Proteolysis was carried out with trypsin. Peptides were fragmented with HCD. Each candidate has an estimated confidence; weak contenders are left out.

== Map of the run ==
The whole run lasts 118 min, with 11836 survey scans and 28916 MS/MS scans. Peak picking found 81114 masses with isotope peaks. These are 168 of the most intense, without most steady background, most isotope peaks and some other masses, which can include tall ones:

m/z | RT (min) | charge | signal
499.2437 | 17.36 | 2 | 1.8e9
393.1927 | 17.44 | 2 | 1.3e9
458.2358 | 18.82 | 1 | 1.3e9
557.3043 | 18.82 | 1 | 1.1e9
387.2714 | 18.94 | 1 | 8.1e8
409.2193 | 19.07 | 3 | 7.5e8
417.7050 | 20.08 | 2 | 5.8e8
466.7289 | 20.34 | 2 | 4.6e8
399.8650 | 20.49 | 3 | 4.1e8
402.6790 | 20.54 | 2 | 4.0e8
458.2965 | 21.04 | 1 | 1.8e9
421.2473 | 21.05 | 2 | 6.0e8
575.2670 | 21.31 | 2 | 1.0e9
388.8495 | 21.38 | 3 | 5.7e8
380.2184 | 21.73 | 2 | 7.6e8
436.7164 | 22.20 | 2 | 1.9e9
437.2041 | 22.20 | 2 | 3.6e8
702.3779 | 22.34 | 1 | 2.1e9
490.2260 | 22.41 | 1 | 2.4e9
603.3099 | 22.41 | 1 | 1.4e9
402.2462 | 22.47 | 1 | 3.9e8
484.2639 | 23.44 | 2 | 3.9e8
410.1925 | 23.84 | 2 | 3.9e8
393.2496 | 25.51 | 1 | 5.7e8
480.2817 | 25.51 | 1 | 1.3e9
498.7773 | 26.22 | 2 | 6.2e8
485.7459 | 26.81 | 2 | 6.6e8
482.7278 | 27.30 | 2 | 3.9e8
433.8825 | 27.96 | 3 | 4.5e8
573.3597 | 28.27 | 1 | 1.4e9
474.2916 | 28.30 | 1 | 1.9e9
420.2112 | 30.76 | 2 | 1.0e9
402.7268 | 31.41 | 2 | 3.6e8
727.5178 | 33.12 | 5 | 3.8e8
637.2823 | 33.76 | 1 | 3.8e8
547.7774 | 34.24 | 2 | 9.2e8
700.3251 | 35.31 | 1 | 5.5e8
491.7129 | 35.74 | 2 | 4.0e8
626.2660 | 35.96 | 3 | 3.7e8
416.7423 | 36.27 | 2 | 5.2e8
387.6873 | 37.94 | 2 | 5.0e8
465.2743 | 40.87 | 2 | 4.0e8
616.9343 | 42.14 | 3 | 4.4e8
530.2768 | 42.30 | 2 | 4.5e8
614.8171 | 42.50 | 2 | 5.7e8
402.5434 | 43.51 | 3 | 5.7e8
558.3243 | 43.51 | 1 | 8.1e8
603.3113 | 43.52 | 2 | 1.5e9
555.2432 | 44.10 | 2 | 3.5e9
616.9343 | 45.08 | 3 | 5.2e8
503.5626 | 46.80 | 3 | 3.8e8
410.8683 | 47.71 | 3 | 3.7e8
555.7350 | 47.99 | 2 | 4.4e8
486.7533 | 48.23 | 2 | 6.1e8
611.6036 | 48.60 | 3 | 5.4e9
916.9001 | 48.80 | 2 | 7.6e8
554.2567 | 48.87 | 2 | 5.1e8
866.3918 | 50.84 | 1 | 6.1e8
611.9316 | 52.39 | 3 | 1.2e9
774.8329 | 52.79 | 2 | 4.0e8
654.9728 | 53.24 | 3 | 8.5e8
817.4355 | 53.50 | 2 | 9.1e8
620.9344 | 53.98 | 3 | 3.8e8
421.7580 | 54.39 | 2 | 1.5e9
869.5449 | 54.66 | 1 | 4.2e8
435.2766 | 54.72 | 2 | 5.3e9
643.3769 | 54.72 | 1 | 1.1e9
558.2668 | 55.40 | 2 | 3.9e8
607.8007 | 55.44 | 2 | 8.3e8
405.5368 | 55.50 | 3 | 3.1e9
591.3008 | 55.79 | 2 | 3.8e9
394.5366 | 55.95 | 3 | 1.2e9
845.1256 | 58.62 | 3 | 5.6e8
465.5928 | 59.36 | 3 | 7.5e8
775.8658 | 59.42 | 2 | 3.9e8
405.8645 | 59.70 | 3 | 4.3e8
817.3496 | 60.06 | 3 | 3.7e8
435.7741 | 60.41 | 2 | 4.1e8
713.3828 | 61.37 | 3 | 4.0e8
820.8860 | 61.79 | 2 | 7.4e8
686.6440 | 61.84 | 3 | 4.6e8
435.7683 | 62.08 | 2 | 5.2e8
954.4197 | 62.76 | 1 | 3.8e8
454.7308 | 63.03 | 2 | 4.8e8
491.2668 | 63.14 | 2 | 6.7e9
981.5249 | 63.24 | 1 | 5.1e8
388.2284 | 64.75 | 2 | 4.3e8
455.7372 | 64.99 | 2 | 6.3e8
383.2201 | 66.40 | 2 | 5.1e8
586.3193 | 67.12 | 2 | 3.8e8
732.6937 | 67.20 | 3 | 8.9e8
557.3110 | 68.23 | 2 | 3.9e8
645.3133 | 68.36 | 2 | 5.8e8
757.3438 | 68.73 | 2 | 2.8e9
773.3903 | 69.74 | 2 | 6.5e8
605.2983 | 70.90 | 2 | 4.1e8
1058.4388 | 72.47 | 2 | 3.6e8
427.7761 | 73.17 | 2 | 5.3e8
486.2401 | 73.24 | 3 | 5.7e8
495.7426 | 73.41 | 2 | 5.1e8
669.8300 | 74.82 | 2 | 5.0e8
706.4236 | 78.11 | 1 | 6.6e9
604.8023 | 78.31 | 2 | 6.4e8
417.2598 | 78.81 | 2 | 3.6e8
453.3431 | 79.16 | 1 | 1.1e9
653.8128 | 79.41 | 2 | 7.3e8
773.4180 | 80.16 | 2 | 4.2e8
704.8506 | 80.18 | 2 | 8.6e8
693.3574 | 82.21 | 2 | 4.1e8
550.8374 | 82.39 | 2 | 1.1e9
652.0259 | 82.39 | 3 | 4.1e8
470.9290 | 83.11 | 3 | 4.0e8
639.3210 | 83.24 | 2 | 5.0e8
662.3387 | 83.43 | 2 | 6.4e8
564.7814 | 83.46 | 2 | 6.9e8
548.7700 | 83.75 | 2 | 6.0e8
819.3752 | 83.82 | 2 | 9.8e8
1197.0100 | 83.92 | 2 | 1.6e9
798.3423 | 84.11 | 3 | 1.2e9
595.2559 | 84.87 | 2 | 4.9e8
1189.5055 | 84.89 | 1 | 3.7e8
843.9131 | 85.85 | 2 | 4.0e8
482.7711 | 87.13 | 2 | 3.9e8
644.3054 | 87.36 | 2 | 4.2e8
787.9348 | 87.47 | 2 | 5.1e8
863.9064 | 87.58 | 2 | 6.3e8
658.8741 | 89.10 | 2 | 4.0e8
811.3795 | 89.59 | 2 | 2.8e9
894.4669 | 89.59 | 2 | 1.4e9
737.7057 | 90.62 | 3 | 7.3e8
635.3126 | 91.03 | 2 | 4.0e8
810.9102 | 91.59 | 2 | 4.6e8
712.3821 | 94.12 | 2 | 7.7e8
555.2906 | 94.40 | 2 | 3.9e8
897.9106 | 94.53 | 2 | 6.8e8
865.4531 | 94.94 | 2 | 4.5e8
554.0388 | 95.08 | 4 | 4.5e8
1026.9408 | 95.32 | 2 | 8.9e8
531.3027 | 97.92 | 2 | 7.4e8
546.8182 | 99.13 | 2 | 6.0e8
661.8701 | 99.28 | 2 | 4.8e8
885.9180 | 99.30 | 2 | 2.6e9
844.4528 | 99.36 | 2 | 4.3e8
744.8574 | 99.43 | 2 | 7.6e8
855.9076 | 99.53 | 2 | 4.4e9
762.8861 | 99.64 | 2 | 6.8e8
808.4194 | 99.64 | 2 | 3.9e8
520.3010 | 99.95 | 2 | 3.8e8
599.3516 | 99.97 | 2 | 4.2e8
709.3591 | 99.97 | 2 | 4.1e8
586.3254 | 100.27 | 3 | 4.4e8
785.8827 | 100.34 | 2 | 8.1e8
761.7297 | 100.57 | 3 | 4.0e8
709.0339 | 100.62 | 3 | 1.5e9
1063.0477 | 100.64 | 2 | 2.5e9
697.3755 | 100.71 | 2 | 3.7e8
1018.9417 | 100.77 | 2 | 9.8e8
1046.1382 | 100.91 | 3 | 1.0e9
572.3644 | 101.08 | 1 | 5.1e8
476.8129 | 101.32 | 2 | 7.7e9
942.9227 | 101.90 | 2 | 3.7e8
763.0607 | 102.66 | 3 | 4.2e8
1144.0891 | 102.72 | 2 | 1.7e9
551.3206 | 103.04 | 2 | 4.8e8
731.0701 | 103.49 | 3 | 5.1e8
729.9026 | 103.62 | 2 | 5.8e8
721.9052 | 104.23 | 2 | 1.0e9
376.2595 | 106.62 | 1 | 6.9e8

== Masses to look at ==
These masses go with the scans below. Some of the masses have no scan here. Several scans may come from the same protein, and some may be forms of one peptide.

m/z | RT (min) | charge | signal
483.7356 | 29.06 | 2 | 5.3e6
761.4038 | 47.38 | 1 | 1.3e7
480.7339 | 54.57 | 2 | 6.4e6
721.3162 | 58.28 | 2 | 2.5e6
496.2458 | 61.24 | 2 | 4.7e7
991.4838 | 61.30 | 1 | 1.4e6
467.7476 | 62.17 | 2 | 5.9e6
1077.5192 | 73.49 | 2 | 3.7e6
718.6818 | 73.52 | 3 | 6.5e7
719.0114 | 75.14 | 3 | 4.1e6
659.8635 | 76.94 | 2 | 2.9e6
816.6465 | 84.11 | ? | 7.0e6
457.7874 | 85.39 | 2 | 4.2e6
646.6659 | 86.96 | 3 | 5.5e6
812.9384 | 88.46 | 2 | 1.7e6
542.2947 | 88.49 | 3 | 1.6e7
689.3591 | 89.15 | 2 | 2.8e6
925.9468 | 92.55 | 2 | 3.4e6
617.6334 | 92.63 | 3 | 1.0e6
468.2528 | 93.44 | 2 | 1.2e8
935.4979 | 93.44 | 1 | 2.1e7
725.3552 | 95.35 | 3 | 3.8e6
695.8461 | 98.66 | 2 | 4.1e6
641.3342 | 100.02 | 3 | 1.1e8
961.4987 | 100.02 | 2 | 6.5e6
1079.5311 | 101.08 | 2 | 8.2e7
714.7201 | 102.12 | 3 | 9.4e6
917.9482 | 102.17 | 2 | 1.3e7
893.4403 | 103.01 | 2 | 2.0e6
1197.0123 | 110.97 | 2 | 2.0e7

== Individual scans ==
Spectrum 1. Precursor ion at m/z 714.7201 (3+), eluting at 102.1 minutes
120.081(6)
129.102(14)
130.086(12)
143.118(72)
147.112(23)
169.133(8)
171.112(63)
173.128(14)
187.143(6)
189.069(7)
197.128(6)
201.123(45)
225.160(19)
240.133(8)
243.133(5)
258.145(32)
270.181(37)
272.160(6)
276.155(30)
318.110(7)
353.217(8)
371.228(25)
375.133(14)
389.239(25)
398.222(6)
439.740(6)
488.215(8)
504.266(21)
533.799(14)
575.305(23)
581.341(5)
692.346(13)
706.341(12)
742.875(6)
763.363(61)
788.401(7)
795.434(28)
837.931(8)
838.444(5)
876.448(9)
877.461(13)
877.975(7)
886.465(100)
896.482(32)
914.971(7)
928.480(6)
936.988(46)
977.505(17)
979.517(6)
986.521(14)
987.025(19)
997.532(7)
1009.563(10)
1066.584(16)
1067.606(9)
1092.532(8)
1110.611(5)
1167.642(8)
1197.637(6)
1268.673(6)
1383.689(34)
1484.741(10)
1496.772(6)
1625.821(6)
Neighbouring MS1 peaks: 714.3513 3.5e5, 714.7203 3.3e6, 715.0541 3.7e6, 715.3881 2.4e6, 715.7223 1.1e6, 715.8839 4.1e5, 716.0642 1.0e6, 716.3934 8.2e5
Peaks accounted for: 129.10: y1-H2O; 130.09: y1-NH3; 143.12: a2; 147.11: y1; 169.13: PV-CO internal; 171.11: b2; 173.13: VT-CO internal; 189.07: GM internal; 197.13: PV internal; 201.12: VT internal; 243.13: IE internal; 258.15: y2-H2O; 270.18: b3; 272.16: TLG internal; 276.16: y2; 318.11: MAD internal; 353.22: b4-H2O; 371.23: b4; 375.13: GMAD internal; 389.24: y3; 504.27: y4; 575.31: y5; 581.34: PVLRD internal; 706.34: y6; 763.36: y7; 788.40: y14 2+; 837.93: y15 2+; 876.45: y8; 877.46: b17 2+; 886.47: y16 2+; 928.48: y17-NH3 2+; 936.99: y17 2+; 986.52: y18 2+; 987.03: y18 2+ isotope; 1092.53: y10
Possible identities:
  GLVTPVLRDVDTLGMADIEK: 99%

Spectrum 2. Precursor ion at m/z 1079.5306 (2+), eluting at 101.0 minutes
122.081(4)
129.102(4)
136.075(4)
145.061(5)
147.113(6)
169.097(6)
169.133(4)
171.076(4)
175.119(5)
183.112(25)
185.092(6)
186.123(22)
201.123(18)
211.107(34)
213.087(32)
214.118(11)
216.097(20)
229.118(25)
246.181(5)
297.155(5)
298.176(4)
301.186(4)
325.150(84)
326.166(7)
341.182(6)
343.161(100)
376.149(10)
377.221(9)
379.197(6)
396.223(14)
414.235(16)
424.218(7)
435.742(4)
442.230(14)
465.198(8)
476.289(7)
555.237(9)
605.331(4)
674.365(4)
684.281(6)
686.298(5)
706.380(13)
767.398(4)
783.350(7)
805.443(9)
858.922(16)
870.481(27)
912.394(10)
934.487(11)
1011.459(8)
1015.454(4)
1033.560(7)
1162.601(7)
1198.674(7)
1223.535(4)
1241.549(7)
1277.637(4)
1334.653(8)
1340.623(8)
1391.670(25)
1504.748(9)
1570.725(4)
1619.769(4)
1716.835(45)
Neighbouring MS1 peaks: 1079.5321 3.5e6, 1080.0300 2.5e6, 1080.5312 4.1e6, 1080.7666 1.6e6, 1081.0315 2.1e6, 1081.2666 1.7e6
Peaks accounted for: no assignments
Possible identities: no reliable match

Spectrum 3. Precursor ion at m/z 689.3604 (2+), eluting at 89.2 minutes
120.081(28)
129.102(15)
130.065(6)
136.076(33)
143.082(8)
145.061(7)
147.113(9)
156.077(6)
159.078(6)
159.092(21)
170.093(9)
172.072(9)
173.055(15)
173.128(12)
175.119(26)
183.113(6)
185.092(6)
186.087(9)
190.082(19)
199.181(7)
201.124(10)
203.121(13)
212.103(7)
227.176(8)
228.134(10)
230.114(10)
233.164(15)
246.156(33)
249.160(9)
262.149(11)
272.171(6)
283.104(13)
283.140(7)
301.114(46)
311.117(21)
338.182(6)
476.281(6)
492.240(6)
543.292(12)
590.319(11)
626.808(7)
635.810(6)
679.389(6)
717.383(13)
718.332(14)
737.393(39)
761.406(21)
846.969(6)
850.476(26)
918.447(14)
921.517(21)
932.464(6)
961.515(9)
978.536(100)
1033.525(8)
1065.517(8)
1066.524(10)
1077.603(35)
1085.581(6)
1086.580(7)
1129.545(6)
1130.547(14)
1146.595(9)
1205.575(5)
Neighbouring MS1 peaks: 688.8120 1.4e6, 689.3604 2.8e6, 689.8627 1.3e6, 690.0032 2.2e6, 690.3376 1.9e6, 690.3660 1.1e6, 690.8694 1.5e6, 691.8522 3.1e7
Peaks accounted for: 120.08: F immonium; 145.06: a2; 173.06: b2; 173.13: TV-CO internal; 175.12: y1; 183.11: TV-H2O internal; 186.09: GQ internal; 201.12: TV internal; 228.13: QV internal; 283.10: b3-H2O; 301.11: b3; 476.28: y4; 590.32: y5; 737.39: y6; 850.48: y7; 921.52: y8; 961.52: y9-NH3; 978.54: y9; 1077.60: y10
Possible identities:
  N(+0.98)GQVGAIFNTVTR: 90%
  NGQ(+0.98)VGAIFNTVTR: 5%
The doubt is over which residue is modified.

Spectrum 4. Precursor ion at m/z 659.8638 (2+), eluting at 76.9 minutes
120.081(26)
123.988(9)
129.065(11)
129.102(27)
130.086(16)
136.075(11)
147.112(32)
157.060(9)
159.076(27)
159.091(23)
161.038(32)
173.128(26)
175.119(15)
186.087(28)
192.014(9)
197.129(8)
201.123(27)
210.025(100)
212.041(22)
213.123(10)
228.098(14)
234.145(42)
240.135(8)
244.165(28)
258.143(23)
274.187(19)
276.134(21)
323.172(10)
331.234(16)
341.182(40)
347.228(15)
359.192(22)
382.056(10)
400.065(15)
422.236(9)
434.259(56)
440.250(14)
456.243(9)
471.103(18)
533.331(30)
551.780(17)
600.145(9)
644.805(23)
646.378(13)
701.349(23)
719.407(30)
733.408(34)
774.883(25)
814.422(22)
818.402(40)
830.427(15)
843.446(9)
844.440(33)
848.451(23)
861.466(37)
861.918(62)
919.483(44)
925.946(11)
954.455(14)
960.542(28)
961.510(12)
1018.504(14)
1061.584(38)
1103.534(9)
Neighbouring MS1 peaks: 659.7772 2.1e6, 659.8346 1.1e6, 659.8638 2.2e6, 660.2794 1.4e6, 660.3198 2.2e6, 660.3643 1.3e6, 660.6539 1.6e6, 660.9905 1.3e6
Peaks accounted for: 129.10: y1-H2O; 130.09: y1-NH3; 147.11: y1; 159.08: b2; 240.14: b3-H2O; 258.14: b3; 341.18: b4-H2O; 359.19: b4; 440.25: b5-H2O; 646.38: y6; 733.41: y7; 844.44: y8-NH3; 861.47: y8; 960.54: y9; 1061.58: y10
Possible identities:
  TGVTVQSSLEAVK: 99%

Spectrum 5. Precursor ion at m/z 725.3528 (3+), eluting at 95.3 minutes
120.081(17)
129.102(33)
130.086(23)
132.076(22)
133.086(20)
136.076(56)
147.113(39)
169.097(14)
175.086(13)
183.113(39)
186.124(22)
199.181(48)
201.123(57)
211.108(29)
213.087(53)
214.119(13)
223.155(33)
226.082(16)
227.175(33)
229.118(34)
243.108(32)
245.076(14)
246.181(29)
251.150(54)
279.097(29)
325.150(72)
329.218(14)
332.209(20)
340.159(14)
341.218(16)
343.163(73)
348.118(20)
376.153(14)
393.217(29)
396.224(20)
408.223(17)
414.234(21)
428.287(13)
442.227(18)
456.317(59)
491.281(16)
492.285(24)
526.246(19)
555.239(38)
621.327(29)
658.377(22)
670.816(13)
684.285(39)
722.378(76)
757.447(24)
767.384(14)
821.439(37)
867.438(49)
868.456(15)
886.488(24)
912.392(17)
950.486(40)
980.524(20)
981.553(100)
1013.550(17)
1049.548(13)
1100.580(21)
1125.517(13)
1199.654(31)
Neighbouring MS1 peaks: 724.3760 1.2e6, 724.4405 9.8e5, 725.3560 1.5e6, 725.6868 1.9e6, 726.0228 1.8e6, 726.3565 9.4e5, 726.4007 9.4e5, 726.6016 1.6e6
Peaks accounted for: no assignments
Possible identities: no peptide assigned

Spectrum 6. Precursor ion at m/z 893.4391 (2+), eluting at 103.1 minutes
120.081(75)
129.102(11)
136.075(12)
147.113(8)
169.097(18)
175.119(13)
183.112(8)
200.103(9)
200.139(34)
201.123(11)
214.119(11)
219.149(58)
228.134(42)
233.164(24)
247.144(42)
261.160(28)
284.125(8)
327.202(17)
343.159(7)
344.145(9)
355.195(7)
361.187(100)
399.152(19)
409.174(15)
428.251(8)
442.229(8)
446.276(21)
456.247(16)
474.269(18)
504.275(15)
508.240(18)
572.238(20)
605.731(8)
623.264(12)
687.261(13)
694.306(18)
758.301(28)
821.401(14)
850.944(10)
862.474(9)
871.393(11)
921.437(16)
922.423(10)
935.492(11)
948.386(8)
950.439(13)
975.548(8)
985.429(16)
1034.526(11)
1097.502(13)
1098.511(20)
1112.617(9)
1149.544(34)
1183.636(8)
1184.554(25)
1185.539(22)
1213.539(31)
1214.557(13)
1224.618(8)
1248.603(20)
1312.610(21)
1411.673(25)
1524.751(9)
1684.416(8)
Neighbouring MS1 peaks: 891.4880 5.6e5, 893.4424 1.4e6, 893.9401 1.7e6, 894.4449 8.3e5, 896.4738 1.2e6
Peaks accounted for: 120.08: F immonium; 129.10: y1-H2O; 136.08: Y immonium; 147.11: y1; 200.14: NL-CO internal; 214.12: VN internal; 219.15: a2; 228.13: NL internal; 247.14: b2; 327.20: VNL internal; 343.16: DLN internal; 361.19: b3; 409.17: y3; 442.23: NLVD internal; 446.28: a4; 456.25: DLNI internal; 474.27: b4; 508.24: y4-CH4SO; 572.24: y4; 623.26: y5-CH4SO; 687.26: y5; 694.31: y6-CH4SO; 758.30: y6; 871.39: y7; 985.43: y8; 1098.51: y9; 1149.54: y10-CH4SO; 1213.54: y10; 1248.60: y11-CH4SO; 1312.61: y11; 1524.75: b13
Possible identities:
  FVNLVDLNIADYM(+15.99)DK: 99%
Probably mixed in: LFIGGLSFETTDESLR (2+), giving 175.12: y1; 261.16: b2; 504.28: y4; 821.40: y7; 950.44: y8; 1411.67: y13

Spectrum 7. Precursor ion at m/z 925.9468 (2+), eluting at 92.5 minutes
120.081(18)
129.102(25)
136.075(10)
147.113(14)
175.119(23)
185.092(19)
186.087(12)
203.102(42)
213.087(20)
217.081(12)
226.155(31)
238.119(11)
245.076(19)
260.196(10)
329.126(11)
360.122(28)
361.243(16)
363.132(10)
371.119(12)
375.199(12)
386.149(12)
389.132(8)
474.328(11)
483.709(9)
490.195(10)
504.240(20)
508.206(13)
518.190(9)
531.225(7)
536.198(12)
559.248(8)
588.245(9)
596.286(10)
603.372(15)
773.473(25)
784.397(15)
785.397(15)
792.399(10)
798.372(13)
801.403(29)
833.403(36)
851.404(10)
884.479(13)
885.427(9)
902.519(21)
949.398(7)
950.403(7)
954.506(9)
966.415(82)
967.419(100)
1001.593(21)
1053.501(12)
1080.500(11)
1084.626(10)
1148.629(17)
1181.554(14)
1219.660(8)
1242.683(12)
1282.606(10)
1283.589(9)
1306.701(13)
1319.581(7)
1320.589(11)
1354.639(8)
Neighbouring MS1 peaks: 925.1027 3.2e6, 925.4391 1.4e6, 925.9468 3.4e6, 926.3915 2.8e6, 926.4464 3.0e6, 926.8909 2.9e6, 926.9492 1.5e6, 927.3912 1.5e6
Peaks accounted for: 129.10: y1-H2O; 147.11: y1; 186.09: b2; 260.20: y2; 361.24: y3; 474.33: y4; 603.37: y5; 773.47: y7; 801.40: y15-CH4SO 2+; 833.40: y15 2+; 902.52: y8; 1001.59: y9; 1084.63: y10-CH4SO; 1148.63: y10; 1306.70: y12
Possible identities:
  ANPDM(+15.99)ASM(+15.99)VEGIELTLK: 98%

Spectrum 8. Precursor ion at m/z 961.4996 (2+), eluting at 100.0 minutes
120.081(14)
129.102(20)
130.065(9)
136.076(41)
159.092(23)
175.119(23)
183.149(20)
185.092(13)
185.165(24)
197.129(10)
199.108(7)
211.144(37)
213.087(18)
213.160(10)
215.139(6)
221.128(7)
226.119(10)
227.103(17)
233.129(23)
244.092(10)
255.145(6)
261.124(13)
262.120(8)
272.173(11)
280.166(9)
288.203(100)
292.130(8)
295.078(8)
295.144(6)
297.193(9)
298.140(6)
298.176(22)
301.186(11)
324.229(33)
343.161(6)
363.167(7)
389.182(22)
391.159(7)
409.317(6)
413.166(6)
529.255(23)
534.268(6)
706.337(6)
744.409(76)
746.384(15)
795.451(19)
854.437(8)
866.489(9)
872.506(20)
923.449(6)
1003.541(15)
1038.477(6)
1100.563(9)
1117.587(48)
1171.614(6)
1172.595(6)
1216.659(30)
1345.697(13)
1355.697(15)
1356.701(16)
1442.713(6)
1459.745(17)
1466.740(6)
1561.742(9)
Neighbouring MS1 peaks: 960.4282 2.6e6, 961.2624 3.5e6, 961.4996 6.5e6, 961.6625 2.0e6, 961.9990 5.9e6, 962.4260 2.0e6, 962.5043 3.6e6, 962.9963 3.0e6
Peaks accounted for: 120.08: F immonium; 175.12: y1; 183.15: PI-CO internal; 197.13: b2-H2O; 211.14: PI internal; 215.14: b2; 244.09: NE internal; 262.12: FN internal; 288.20: y2; 298.18: b3-H2O; 343.16: NEV internal; 363.17: TFN internal; 391.16: FNE internal; 534.27: y4; 706.34: b6; 744.41: y6; 854.44: y14 2+; 872.51: y7; 1003.54: y8; 1100.56: y9-NH3; 1117.59: y9; 1216.66: y10; 1345.70: y11; 1442.71: y12-NH3; 1459.75: y12
Possible identities:
  LTTFNEVNMKPIMDLR: 99%

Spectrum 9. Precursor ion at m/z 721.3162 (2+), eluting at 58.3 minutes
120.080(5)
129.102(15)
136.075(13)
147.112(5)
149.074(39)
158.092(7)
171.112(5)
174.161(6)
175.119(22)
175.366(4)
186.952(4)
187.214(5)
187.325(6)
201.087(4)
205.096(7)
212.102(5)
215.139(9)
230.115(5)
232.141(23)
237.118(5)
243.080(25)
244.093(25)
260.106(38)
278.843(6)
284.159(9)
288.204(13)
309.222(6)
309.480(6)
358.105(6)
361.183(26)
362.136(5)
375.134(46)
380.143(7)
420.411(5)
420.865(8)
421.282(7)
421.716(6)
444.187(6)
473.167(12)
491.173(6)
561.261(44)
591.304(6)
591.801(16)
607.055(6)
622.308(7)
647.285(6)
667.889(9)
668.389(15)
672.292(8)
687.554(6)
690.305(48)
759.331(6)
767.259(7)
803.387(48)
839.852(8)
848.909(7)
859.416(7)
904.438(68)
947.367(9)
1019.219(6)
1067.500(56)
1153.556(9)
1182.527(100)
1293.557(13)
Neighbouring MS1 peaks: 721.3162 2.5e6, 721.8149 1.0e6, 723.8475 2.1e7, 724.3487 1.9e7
Peaks accounted for: 136.08: Y immonium; 158.09: y1-NH3; 175.12: y1; 201.09: GE(+14.02) internal; 215.14: TL internal; 232.14: y2; 243.08: b2-NH3; 244.09: QD internal; 260.11: b2; 358.11: b3-NH3; 361.18: y3; 362.14: DYT-H2O internal; 375.13: b3; 380.14: DYT internal; 561.26: y5; 647.29: y11-NH3 2+; 672.29: y6-H2O; 690.31: y6; 803.39: y7; 904.44: y8; 1067.50: y9; 1182.53: y10; 1293.56: y11-NH3
Possible identities:
  MQDYTLEGE(+14.02)EGR: 85%
  something unlisted: 15%

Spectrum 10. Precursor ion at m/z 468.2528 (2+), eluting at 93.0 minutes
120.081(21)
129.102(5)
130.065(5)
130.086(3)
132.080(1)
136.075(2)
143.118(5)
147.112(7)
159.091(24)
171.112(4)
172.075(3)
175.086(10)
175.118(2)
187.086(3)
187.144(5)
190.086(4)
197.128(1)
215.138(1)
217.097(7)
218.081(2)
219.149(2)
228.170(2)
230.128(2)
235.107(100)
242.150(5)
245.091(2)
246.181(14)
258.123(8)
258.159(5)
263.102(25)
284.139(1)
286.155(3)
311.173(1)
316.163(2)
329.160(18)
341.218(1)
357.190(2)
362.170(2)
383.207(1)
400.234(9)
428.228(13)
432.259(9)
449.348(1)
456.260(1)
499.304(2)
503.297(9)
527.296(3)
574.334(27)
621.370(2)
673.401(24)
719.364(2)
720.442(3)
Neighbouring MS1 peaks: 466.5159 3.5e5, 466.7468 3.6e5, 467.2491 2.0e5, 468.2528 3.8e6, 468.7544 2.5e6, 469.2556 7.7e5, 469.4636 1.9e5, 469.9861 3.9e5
Peaks accounted for: 120.08: F immonium; 129.10: y1-H2O; 130.09: y1-NH3; 143.12: VA-CO internal; 147.11: y1; 159.09: W immonium; 171.11: VA internal; 228.17: y2-H2O; 230.13: AW-CO internal; 235.11: a2; 242.15: VAA internal; 245.09: b2-H2O; 246.18: y2; 258.12: AW internal; 258.16: WV-CO internal; 263.10: b2; 286.16: WV internal; 329.16: AAW internal; 357.19: AWV internal; 362.17: b3; 428.23: VAAW internal; 432.26: y3; 503.30: y4; 574.33: y5; 673.40: y6
Possible identities:
  DFVAAWVK: 99%

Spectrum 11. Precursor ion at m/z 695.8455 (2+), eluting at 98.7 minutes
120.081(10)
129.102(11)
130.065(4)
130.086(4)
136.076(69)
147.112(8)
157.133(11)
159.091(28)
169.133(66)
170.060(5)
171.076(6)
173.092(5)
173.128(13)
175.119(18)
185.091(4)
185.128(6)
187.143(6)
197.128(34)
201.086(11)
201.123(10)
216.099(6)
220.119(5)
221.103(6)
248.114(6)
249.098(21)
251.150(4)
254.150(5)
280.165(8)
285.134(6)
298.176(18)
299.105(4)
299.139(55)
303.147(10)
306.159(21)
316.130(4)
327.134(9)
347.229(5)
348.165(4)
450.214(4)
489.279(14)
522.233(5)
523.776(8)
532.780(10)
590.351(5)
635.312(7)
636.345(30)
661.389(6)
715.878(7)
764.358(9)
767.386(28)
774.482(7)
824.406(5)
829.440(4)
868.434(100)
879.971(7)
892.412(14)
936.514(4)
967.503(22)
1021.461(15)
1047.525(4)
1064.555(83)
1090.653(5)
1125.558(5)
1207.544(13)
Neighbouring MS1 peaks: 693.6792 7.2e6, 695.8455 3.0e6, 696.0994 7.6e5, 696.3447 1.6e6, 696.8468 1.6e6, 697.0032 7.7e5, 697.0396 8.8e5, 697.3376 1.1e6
Peaks accounted for: 120.08: F immonium; 136.08: Y immonium; 169.13: PV-CO internal; 173.13: VT-CO internal; 175.12: y1; 197.13: PV internal; 201.12: VT internal; 216.10: SQ internal; 280.17: PVT-H2O internal; 298.18: PVT internal; 299.14: a2; 327.13: b2; 489.28: y4; 523.78: y9-H2O 2+; 532.78: y9 2+; 636.35: y5; 767.39: y6; 868.43: y7; 967.50: y8; 1047.53: y9-NH3; 1064.56: y9
Possible identities:
  YYPVTMFSQVR: 99%

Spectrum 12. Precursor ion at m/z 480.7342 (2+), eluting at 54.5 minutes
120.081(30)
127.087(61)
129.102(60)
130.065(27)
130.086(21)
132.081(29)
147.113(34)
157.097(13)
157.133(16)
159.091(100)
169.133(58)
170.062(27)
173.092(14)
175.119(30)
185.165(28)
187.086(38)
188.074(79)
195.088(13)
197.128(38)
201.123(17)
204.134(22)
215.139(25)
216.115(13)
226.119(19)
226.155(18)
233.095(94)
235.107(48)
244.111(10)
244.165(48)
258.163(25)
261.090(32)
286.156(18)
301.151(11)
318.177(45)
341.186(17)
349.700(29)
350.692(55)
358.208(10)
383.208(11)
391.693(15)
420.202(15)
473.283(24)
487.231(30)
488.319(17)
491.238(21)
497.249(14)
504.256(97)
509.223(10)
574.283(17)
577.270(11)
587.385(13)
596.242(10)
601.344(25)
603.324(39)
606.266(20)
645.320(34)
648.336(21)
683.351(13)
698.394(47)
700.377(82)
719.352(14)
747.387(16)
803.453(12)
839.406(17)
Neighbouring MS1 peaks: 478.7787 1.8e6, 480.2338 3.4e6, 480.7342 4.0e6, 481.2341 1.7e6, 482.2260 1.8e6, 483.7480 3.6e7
Peaks accounted for: 129.10: y1-H2O; 130.09: y1-NH3; 147.11: y1; 159.09: W immonium; 204.13: y2; 233.10: a2; 261.09: b2; 301.15: y3-NH3; 318.18: y3; 350.69: y6 2+; 383.21: PVW internal; 487.23: y4-NH3; 497.25: PVWN internal; 504.26: y4; 603.32: y5; 683.35: y6-NH3; 700.38: y6
Possible identities:
  MEPVWNGK: 99%

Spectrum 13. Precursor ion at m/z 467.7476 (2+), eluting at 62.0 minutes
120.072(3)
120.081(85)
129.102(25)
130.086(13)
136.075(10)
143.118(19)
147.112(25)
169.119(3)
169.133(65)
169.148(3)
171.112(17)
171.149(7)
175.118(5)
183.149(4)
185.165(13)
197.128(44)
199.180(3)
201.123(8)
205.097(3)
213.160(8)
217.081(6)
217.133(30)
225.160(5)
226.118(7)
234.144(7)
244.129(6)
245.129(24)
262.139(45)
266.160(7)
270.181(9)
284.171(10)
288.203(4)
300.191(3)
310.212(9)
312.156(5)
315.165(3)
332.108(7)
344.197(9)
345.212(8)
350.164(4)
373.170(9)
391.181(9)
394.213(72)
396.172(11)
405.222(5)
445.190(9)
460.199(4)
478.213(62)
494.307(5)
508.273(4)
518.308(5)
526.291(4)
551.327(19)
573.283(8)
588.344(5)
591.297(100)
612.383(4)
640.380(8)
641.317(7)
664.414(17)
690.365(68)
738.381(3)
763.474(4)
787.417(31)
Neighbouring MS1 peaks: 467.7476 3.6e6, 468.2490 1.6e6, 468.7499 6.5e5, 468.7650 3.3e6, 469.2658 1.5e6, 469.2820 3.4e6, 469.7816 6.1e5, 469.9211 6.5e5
Peaks accounted for: 120.08: F immonium; 129.10: y1-H2O; 130.09: y1-NH3; 147.11: y1; 169.13: PV-CO internal; 185.17: VI-CO internal; 197.13: PV internal; 201.12: IS internal; 213.16: VI internal; 217.08: SE internal; 217.13: a2; 244.13: y2-H2O; 245.13: b2; 262.14: y2; 300.19: VIS internal; 310.21: PVI internal; 332.11: SED internal; 344.20: b3; 373.17: y3-H2O; 391.18: y3; 394.21: y7 2+; 445.19: ISED internal; 460.20: y4-H2O; 478.21: y4; 573.28: y5-H2O; 591.30: y5; 641.32: PVISED internal; 690.37: y6; 787.42: y7
Possible identities:
  FPVISEDK: 99%

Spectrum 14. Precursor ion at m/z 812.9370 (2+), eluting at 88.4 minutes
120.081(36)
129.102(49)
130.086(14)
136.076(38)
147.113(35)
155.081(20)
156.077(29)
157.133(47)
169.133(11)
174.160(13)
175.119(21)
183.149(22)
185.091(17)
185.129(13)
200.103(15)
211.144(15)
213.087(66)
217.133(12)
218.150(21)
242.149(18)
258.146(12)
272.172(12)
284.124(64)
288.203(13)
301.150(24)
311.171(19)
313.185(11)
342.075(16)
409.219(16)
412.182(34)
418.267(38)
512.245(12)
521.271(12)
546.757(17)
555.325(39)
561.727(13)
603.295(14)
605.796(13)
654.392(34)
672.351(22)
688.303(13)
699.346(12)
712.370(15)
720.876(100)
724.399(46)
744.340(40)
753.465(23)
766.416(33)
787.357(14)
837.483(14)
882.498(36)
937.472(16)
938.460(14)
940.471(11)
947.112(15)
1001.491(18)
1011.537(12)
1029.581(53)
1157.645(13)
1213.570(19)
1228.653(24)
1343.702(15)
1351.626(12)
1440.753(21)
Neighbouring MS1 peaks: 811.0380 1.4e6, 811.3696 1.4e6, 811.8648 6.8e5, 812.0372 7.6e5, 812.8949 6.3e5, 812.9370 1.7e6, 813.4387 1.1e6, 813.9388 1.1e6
Peaks accounted for: 120.08: F immonium; 129.10: y1-H2O; 130.09: y1-NH3; 147.11: y1; 157.13: a2; 185.13: b2; 218.15: y2; 284.12: PDA internal; 409.22: HSLA internal; 412.18: PDAQ internal; 418.27: y4; 555.33: y5; 654.39: y6; 672.35: y12 2+; 712.37: y13-NH3 2+; 720.88: y13 2+; 753.47: y7; 882.50: y8; 1029.58: y9; 1157.65: y10; 1228.65: y11; 1343.70: y12; 1440.75: y13
Possible identities:
  ALPDAQFEVVHSLAK: 99%

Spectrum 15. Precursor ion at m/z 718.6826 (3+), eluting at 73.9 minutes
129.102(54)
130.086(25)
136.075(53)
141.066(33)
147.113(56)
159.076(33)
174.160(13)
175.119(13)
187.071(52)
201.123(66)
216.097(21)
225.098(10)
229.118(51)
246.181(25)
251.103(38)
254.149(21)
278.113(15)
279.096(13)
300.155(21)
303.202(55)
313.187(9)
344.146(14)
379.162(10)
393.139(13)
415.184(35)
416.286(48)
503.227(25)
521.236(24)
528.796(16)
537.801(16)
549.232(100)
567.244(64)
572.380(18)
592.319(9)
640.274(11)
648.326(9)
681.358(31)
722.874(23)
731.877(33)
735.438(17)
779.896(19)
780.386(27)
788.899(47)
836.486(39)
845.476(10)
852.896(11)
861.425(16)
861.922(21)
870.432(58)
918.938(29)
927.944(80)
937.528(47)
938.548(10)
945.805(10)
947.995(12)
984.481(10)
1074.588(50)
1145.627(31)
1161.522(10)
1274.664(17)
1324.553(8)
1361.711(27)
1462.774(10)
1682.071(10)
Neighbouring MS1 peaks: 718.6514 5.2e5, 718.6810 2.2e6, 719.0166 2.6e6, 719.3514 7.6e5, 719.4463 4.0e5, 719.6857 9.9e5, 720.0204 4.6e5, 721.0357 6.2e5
Peaks accounted for: 129.10: y1-H2O; 130.09: y1-NH3; 136.08: Y immonium; 147.11: y1; 159.08: a2; 187.07: b2; 201.12: DI-CO internal; 216.10: NT internal; 229.12: DI internal; 246.18: y2; 251.10: DY-CO internal; 278.11: YN internal; 279.10: DY internal; 300.16: b3; 303.20: y3; 344.15: DID internal; 379.16: YNT internal; 393.14: DYN internal; 415.18: b4; 416.29: y4; 503.23: HTTY internal; 528.80: y10-H2O 2+; 537.80: y10 2+; 572.38: y6; 681.36: y13 2+; 722.87: y14-H2O 2+; 731.88: y14 2+; 735.44: y7; 779.90: y15-H2O 2+; 780.39: y15-NH3 2+; 788.90: y15 2+; 836.49: y8; 861.43: y16-H2O 2+; 861.92: y16-NH3 2+; 870.43: y16 2+; 918.94: y17-H2O 2+; 927.94: y17 2+; 937.53: y9; 984.48: y18 2+; 1074.59: y10; 1145.63: y11; 1274.66: y12; 1361.71: y13
Possible identities:
  ADIDYNTSEAHTTYGVIGVK: 99%

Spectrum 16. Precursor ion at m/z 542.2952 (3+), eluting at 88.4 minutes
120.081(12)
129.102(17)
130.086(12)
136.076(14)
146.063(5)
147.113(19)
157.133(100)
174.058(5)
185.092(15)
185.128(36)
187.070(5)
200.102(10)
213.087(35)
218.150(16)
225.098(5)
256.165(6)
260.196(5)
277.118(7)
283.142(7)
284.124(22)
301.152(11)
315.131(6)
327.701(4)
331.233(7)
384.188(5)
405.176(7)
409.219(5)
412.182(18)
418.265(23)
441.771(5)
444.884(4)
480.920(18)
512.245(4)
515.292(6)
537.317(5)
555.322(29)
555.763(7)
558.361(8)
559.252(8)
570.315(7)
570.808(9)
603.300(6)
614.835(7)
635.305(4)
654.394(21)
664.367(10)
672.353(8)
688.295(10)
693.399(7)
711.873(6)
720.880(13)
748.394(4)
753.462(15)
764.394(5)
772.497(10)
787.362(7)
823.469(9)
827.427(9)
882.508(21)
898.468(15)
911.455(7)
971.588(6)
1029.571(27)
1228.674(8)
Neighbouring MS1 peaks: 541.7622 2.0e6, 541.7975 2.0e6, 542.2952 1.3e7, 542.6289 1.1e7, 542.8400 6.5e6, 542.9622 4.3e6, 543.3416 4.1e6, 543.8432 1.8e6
Same neutral mass as scan 14, in a different charge state and at about the same time. Recurring here: scan 14's y5, y6, y7, y8, y9, y11, y12 2+ and y13 2+.
Peaks accounted for: 120.08: F immonium; 129.10: y1-H2O; 130.09: y1-NH3; 147.11: y1; 157.13: a2; 185.09: PD-CO internal; 185.13: b2; 187.07: DA internal; 200.10: AQ internal; 213.09: PD internal; 218.15: y2; 225.10: HS internal; 277.12: FE internal; 284.12: PDA internal; 315.13: DAQ internal; 327.70: y6 2+; 331.23: y3; 405.18: QFE internal; 409.22: HSLA internal; 412.18: PDAQ internal; 418.27: y4; 480.92: y13 3+; 515.29: y9 2+; 537.32: y5-H2O; 555.32: y5; 559.25: PDAQF internal; 570.32: y10-H2O 2+; 570.81: y10-NH3 2+; 614.84: y11 2+; 654.39: y6; 672.35: y12 2+; 688.30: PDAQFE internal; 711.87: y13-H2O 2+; 720.88: y13 2+; 753.46: y7; 882.51: y8; 1029.57: y9; 1228.67: y11
Possible identities:
  ALPDAQFEVVHSLAK: 99%

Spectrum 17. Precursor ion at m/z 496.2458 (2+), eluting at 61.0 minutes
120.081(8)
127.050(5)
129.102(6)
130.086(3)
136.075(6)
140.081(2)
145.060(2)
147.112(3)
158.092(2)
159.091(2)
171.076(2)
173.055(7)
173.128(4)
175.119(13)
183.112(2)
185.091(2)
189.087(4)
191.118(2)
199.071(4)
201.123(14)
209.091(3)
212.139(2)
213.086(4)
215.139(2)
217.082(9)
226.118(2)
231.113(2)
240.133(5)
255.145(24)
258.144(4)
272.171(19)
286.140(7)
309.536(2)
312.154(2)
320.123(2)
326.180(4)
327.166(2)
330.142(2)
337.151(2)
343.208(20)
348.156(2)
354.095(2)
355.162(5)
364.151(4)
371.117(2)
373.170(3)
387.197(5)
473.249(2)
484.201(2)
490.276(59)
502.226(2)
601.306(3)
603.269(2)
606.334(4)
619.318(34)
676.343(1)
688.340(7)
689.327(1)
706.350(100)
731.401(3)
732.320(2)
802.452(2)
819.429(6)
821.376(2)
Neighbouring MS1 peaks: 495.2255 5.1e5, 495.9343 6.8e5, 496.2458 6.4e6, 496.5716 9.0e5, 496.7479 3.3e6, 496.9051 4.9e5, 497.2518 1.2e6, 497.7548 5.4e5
Peaks accounted for: 120.08: F immonium; 145.06: a2; 158.09: y1-NH3; 173.06: b2; 173.13: IS-CO internal; 175.12: y1; 183.11: IS-H2O internal; 189.09: SQ(+0.98)-CO internal; 199.07: SQ(+0.98)-H2O internal; 201.12: IS internal; 217.08: SQ(+0.98) internal; 255.15: y2-NH3; 258.14: a3; 272.17: y2; 286.14: b3; 326.18: y3-NH3; 343.21: y3; 348.16: Q(+0.98)FA internal; 355.16: b4-H2O; 364.15: SQ(+0.98)F internal; 373.17: b4; 473.25: y4-NH3; 484.20: b5-H2O; 490.28: y4; 619.32: y5; 688.34: y6-H2O; 689.33: y6-NH3; 706.35: y6; 819.43: y7
Possible identities:
  GDISQ(+0.98)FAPR: 99%

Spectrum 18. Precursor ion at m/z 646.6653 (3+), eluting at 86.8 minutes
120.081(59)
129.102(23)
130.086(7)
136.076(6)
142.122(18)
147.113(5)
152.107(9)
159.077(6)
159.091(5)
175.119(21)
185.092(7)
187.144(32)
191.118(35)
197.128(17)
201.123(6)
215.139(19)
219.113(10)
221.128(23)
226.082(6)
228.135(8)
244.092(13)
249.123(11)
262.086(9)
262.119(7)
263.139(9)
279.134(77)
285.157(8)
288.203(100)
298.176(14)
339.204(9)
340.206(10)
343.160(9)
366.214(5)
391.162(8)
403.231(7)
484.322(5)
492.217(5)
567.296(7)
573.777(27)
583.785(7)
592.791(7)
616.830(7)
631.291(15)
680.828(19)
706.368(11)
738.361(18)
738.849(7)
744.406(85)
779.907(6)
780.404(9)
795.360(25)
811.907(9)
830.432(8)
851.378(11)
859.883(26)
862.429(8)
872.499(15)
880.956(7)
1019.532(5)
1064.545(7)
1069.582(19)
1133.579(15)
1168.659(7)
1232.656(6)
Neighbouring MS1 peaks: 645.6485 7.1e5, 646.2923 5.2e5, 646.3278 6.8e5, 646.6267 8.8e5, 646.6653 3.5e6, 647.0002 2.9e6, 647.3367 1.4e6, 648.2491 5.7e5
Compared with scan 8, this peptide measures about 15.99 Da heavier. Recurring here: scan 8's b2, y1, y2, y6 and y7. Shifted by that mass, divided by the ion's charge: that scan's y8 to 1019.53, y9 to 1133.58, y10 to 1232.66, y14 2+ to 862.43.
Peaks accounted for: 120.08: F immonium; 175.12: y1; 187.14: a2; 197.13: b2-H2O; 215.14: b2; 221.13: TF-CO internal; 226.08: NE-H2O internal; 244.09: NE internal; 249.12: TF internal; 262.09: NM(+15.99) internal; 262.12: FN internal; 288.20: y2; 298.18: b3-H2O; 343.16: NEV internal; 391.16: FNE internal; 403.23: y3; 567.30: y9 2+; 616.83: y10 2+; 706.37: y12-CH4SO 2+; 738.36: y12 2+; 744.41: y6; 779.91: y13-CH4SO 2+; 780.40: y13-CH4SO 2+ isotope; 811.91: y13 2+; 830.43: y14-CH4SO 2+; 862.43: y14 2+; 872.50: y7; 1019.53: y8; 1069.58: y9-CH4SO; 1133.58: y9; 1232.66: y10
Possible identities:
  LTTFNEVNM(+15.99)KPIMDLR: 99%

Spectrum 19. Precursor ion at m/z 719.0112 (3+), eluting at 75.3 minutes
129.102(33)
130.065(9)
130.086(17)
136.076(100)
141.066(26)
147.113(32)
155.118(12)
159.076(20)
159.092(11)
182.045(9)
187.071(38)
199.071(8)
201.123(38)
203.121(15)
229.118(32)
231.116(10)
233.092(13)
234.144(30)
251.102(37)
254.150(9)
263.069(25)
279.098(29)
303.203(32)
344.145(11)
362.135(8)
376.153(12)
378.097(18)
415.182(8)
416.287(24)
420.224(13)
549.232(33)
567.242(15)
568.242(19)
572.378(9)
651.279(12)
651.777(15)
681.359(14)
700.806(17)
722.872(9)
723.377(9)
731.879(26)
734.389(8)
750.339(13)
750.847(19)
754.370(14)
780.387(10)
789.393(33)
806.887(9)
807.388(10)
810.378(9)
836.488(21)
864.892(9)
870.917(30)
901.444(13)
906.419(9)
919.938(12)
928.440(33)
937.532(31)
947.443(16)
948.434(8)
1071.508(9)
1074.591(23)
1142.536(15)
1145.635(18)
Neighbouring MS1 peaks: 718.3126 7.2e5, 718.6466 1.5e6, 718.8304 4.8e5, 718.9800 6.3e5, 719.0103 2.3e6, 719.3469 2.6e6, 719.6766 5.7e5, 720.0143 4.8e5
Against scan 15, the neutral mass is about 0.99 Da heavier. Recurring here: scan 15's y4, y6, y8, y9, y10, y11, y13 2+ and y14 2+. Moved by the same mass, divided by the ion's charge: that scan's y15 2+ to 789.39, y16 2+ to 870.92, y17 2+ to 928.44.
Peaks accounted for: 129.10: y1-H2O; 130.09: y1-NH3; 136.08: Y immonium; 147.11: y1; 159.08: a2; 187.07: b2; 201.12: DI-CO internal; 229.12: DI internal; 251.10: DY-CO internal; 279.10: DY internal; 303.20: y3; 344.15: DID internal; 415.18: b4; 416.29: y4; 572.38: y6; 681.36: y13 2+; 722.87: y14-H2O 2+; 723.38: y14-H2O 2+ isotope; 731.88: y14 2+; 780.39: y15-H2O 2+; 789.39: y15 2+; 836.49: y8; 870.92: y16 2+; 928.44: y17 2+; 937.53: y9; 1074.59: y10; 1145.64: y11
Possible identities:
  ADIDYN(+0.98)TSEAHTTYGVIGVK: 99%

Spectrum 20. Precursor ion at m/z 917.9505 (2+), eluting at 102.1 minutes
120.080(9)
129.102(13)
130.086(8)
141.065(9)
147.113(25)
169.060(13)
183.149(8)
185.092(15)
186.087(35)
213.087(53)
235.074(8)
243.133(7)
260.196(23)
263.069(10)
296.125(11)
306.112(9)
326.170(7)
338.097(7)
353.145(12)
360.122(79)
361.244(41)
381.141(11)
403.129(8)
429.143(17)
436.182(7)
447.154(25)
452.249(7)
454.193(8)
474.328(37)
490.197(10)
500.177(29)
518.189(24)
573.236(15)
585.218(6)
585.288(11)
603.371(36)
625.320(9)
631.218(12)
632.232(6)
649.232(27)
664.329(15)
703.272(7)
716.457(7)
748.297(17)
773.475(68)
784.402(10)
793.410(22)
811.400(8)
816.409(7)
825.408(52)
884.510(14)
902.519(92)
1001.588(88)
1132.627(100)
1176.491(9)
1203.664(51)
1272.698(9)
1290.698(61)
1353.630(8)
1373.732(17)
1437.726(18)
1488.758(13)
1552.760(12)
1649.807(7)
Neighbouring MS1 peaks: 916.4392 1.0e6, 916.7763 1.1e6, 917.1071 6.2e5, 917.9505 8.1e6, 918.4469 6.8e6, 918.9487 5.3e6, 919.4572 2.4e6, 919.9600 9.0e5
Compared with scan 7, the neutral mass is about 15.99 Da lighter. The peaks in common include that scan's y1, y2, y3, y4, y5, y7, y8 and y9. Moved by the same mass, divided by the ion's charge: that scan's y10 to 1132.63, y12 to 1290.70, y15 2+ to 825.41.
Peaks accounted for: 129.10: y1-H2O; 130.09: y1-NH3; 147.11: y1; 169.06: b2-NH3; 185.09: PD-CO internal; 186.09: b2; 213.09: PD internal; 235.07: DM(+15.99)-CO internal; 243.13: IE internal; 260.20: y2; 263.07: DM(+15.99) internal; 306.11: M(+15.99)AS internal; 360.12: PDM(+15.99) internal; 361.24: y3; 381.14: b4-NH3; 474.33: y4; 518.19: PDM(+15.99)AS internal; 603.37: y5; 649.23: PDM(+15.99)ASM internal; 703.27: b7; 716.46: y6; 773.48: y7; 793.41: y15-CH4SO 2+; 816.41: y15-H2O 2+; 825.41: y15 2+; 884.51: y8-H2O; 902.52: y8; 1001.59: y9; 1132.63: y10; 1290.70: y12; 1373.73: y13-CH4SO; 1437.73: y13; 1488.76: y14-CH4SO; 1552.76: y14; 1649.81: y15
Possible identities:
  ANPDM(+15.99)ASMVEGIELTLK: 70%
  ANPDM(+15.99)SAMVEGIELTLK: 30%
Two adjacent residues could be the other way round.

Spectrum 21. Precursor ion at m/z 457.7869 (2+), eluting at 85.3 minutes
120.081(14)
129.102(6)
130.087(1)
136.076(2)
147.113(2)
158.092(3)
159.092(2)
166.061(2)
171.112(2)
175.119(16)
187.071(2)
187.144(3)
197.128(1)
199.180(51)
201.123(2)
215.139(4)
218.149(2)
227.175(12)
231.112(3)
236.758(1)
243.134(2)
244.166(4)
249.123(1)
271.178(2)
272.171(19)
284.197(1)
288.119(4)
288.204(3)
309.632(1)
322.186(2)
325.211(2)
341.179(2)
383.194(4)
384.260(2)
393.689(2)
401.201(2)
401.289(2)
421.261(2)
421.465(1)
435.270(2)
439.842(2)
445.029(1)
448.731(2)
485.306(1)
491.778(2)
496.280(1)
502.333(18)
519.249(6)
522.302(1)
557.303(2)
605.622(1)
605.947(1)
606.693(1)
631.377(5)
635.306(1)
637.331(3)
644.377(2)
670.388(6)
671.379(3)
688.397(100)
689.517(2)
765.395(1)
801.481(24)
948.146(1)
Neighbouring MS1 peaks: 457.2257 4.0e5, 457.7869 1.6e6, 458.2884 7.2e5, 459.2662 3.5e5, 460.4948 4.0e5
Peaks accounted for: 158.09: y1-NH3; 171.11: LG internal; 175.12: y1; 187.07: GE internal; 187.14: TL-CO internal; 197.13: TL-H2O internal; 199.18: a2; 215.14: TL internal; 227.18: b2; 271.18: y2-NH3; 284.20: b3; 288.12: GET internal; 288.20: y2; 384.26: y3-NH3; 401.20: LGET internal; 401.29: y3; 485.31: y4-NH3; 496.28: b5-H2O; 502.33: y4; 631.38: y5; 670.39: y6-H2O; 688.40: y6; 801.48: y7
Possible identities:
  LLGETLLR: 99%

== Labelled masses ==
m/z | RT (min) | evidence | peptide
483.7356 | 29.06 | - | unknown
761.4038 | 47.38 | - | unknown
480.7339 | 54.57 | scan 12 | MEPVWNGK
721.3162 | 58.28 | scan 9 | MQDYTLEGE(+14.02)EGR
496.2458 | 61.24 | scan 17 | GDISQ(+0.98)FAPR
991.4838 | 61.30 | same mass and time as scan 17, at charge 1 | GDISQ(+0.98)FAPR
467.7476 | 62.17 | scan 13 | FPVISEDK
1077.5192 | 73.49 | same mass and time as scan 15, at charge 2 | ADIDYNTSEAHTTYGVIGVK
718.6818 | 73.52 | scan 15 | ADIDYNTSEAHTTYGVIGVK
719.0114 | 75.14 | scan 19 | ADIDYN(+0.98)TSEAHTTYGVIGVK
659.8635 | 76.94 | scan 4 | TGVTVQSSLEAVK
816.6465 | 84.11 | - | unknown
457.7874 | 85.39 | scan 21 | LLGETLLR
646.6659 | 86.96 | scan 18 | LTTFNEVNM(+15.99)KPIMDLR
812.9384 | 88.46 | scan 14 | ALPDAQFEVVHSLAK
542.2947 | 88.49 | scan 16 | ALPDAQFEVVHSLAK
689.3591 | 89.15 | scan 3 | N(+0.98)GQVGAIFNTVTR (site uncertain)
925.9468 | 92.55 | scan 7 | ANPDM(+15.99)ASM(+15.99)VEGIELTLK
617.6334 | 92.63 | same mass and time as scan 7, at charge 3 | ANPDM(+15.99)ASM(+15.99)VEGIELTLK
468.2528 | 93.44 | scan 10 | DFVAAWVK
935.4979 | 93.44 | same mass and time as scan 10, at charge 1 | DFVAAWVK
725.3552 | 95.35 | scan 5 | unknown
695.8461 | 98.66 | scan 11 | YYPVTMFSQVR
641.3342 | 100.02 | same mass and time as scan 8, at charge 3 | LTTFNEVNMKPIMDLR
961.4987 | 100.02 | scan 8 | LTTFNEVNMKPIMDLR
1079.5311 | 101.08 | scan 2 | unknown
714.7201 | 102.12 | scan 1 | GLVTPVLRDVDTLGMADIEK
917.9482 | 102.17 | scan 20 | ANPDM(+15.99)ASMVEGIELTLK (uncertain)
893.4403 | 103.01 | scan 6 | FVNLVDLNIADYM(+15.99)DK
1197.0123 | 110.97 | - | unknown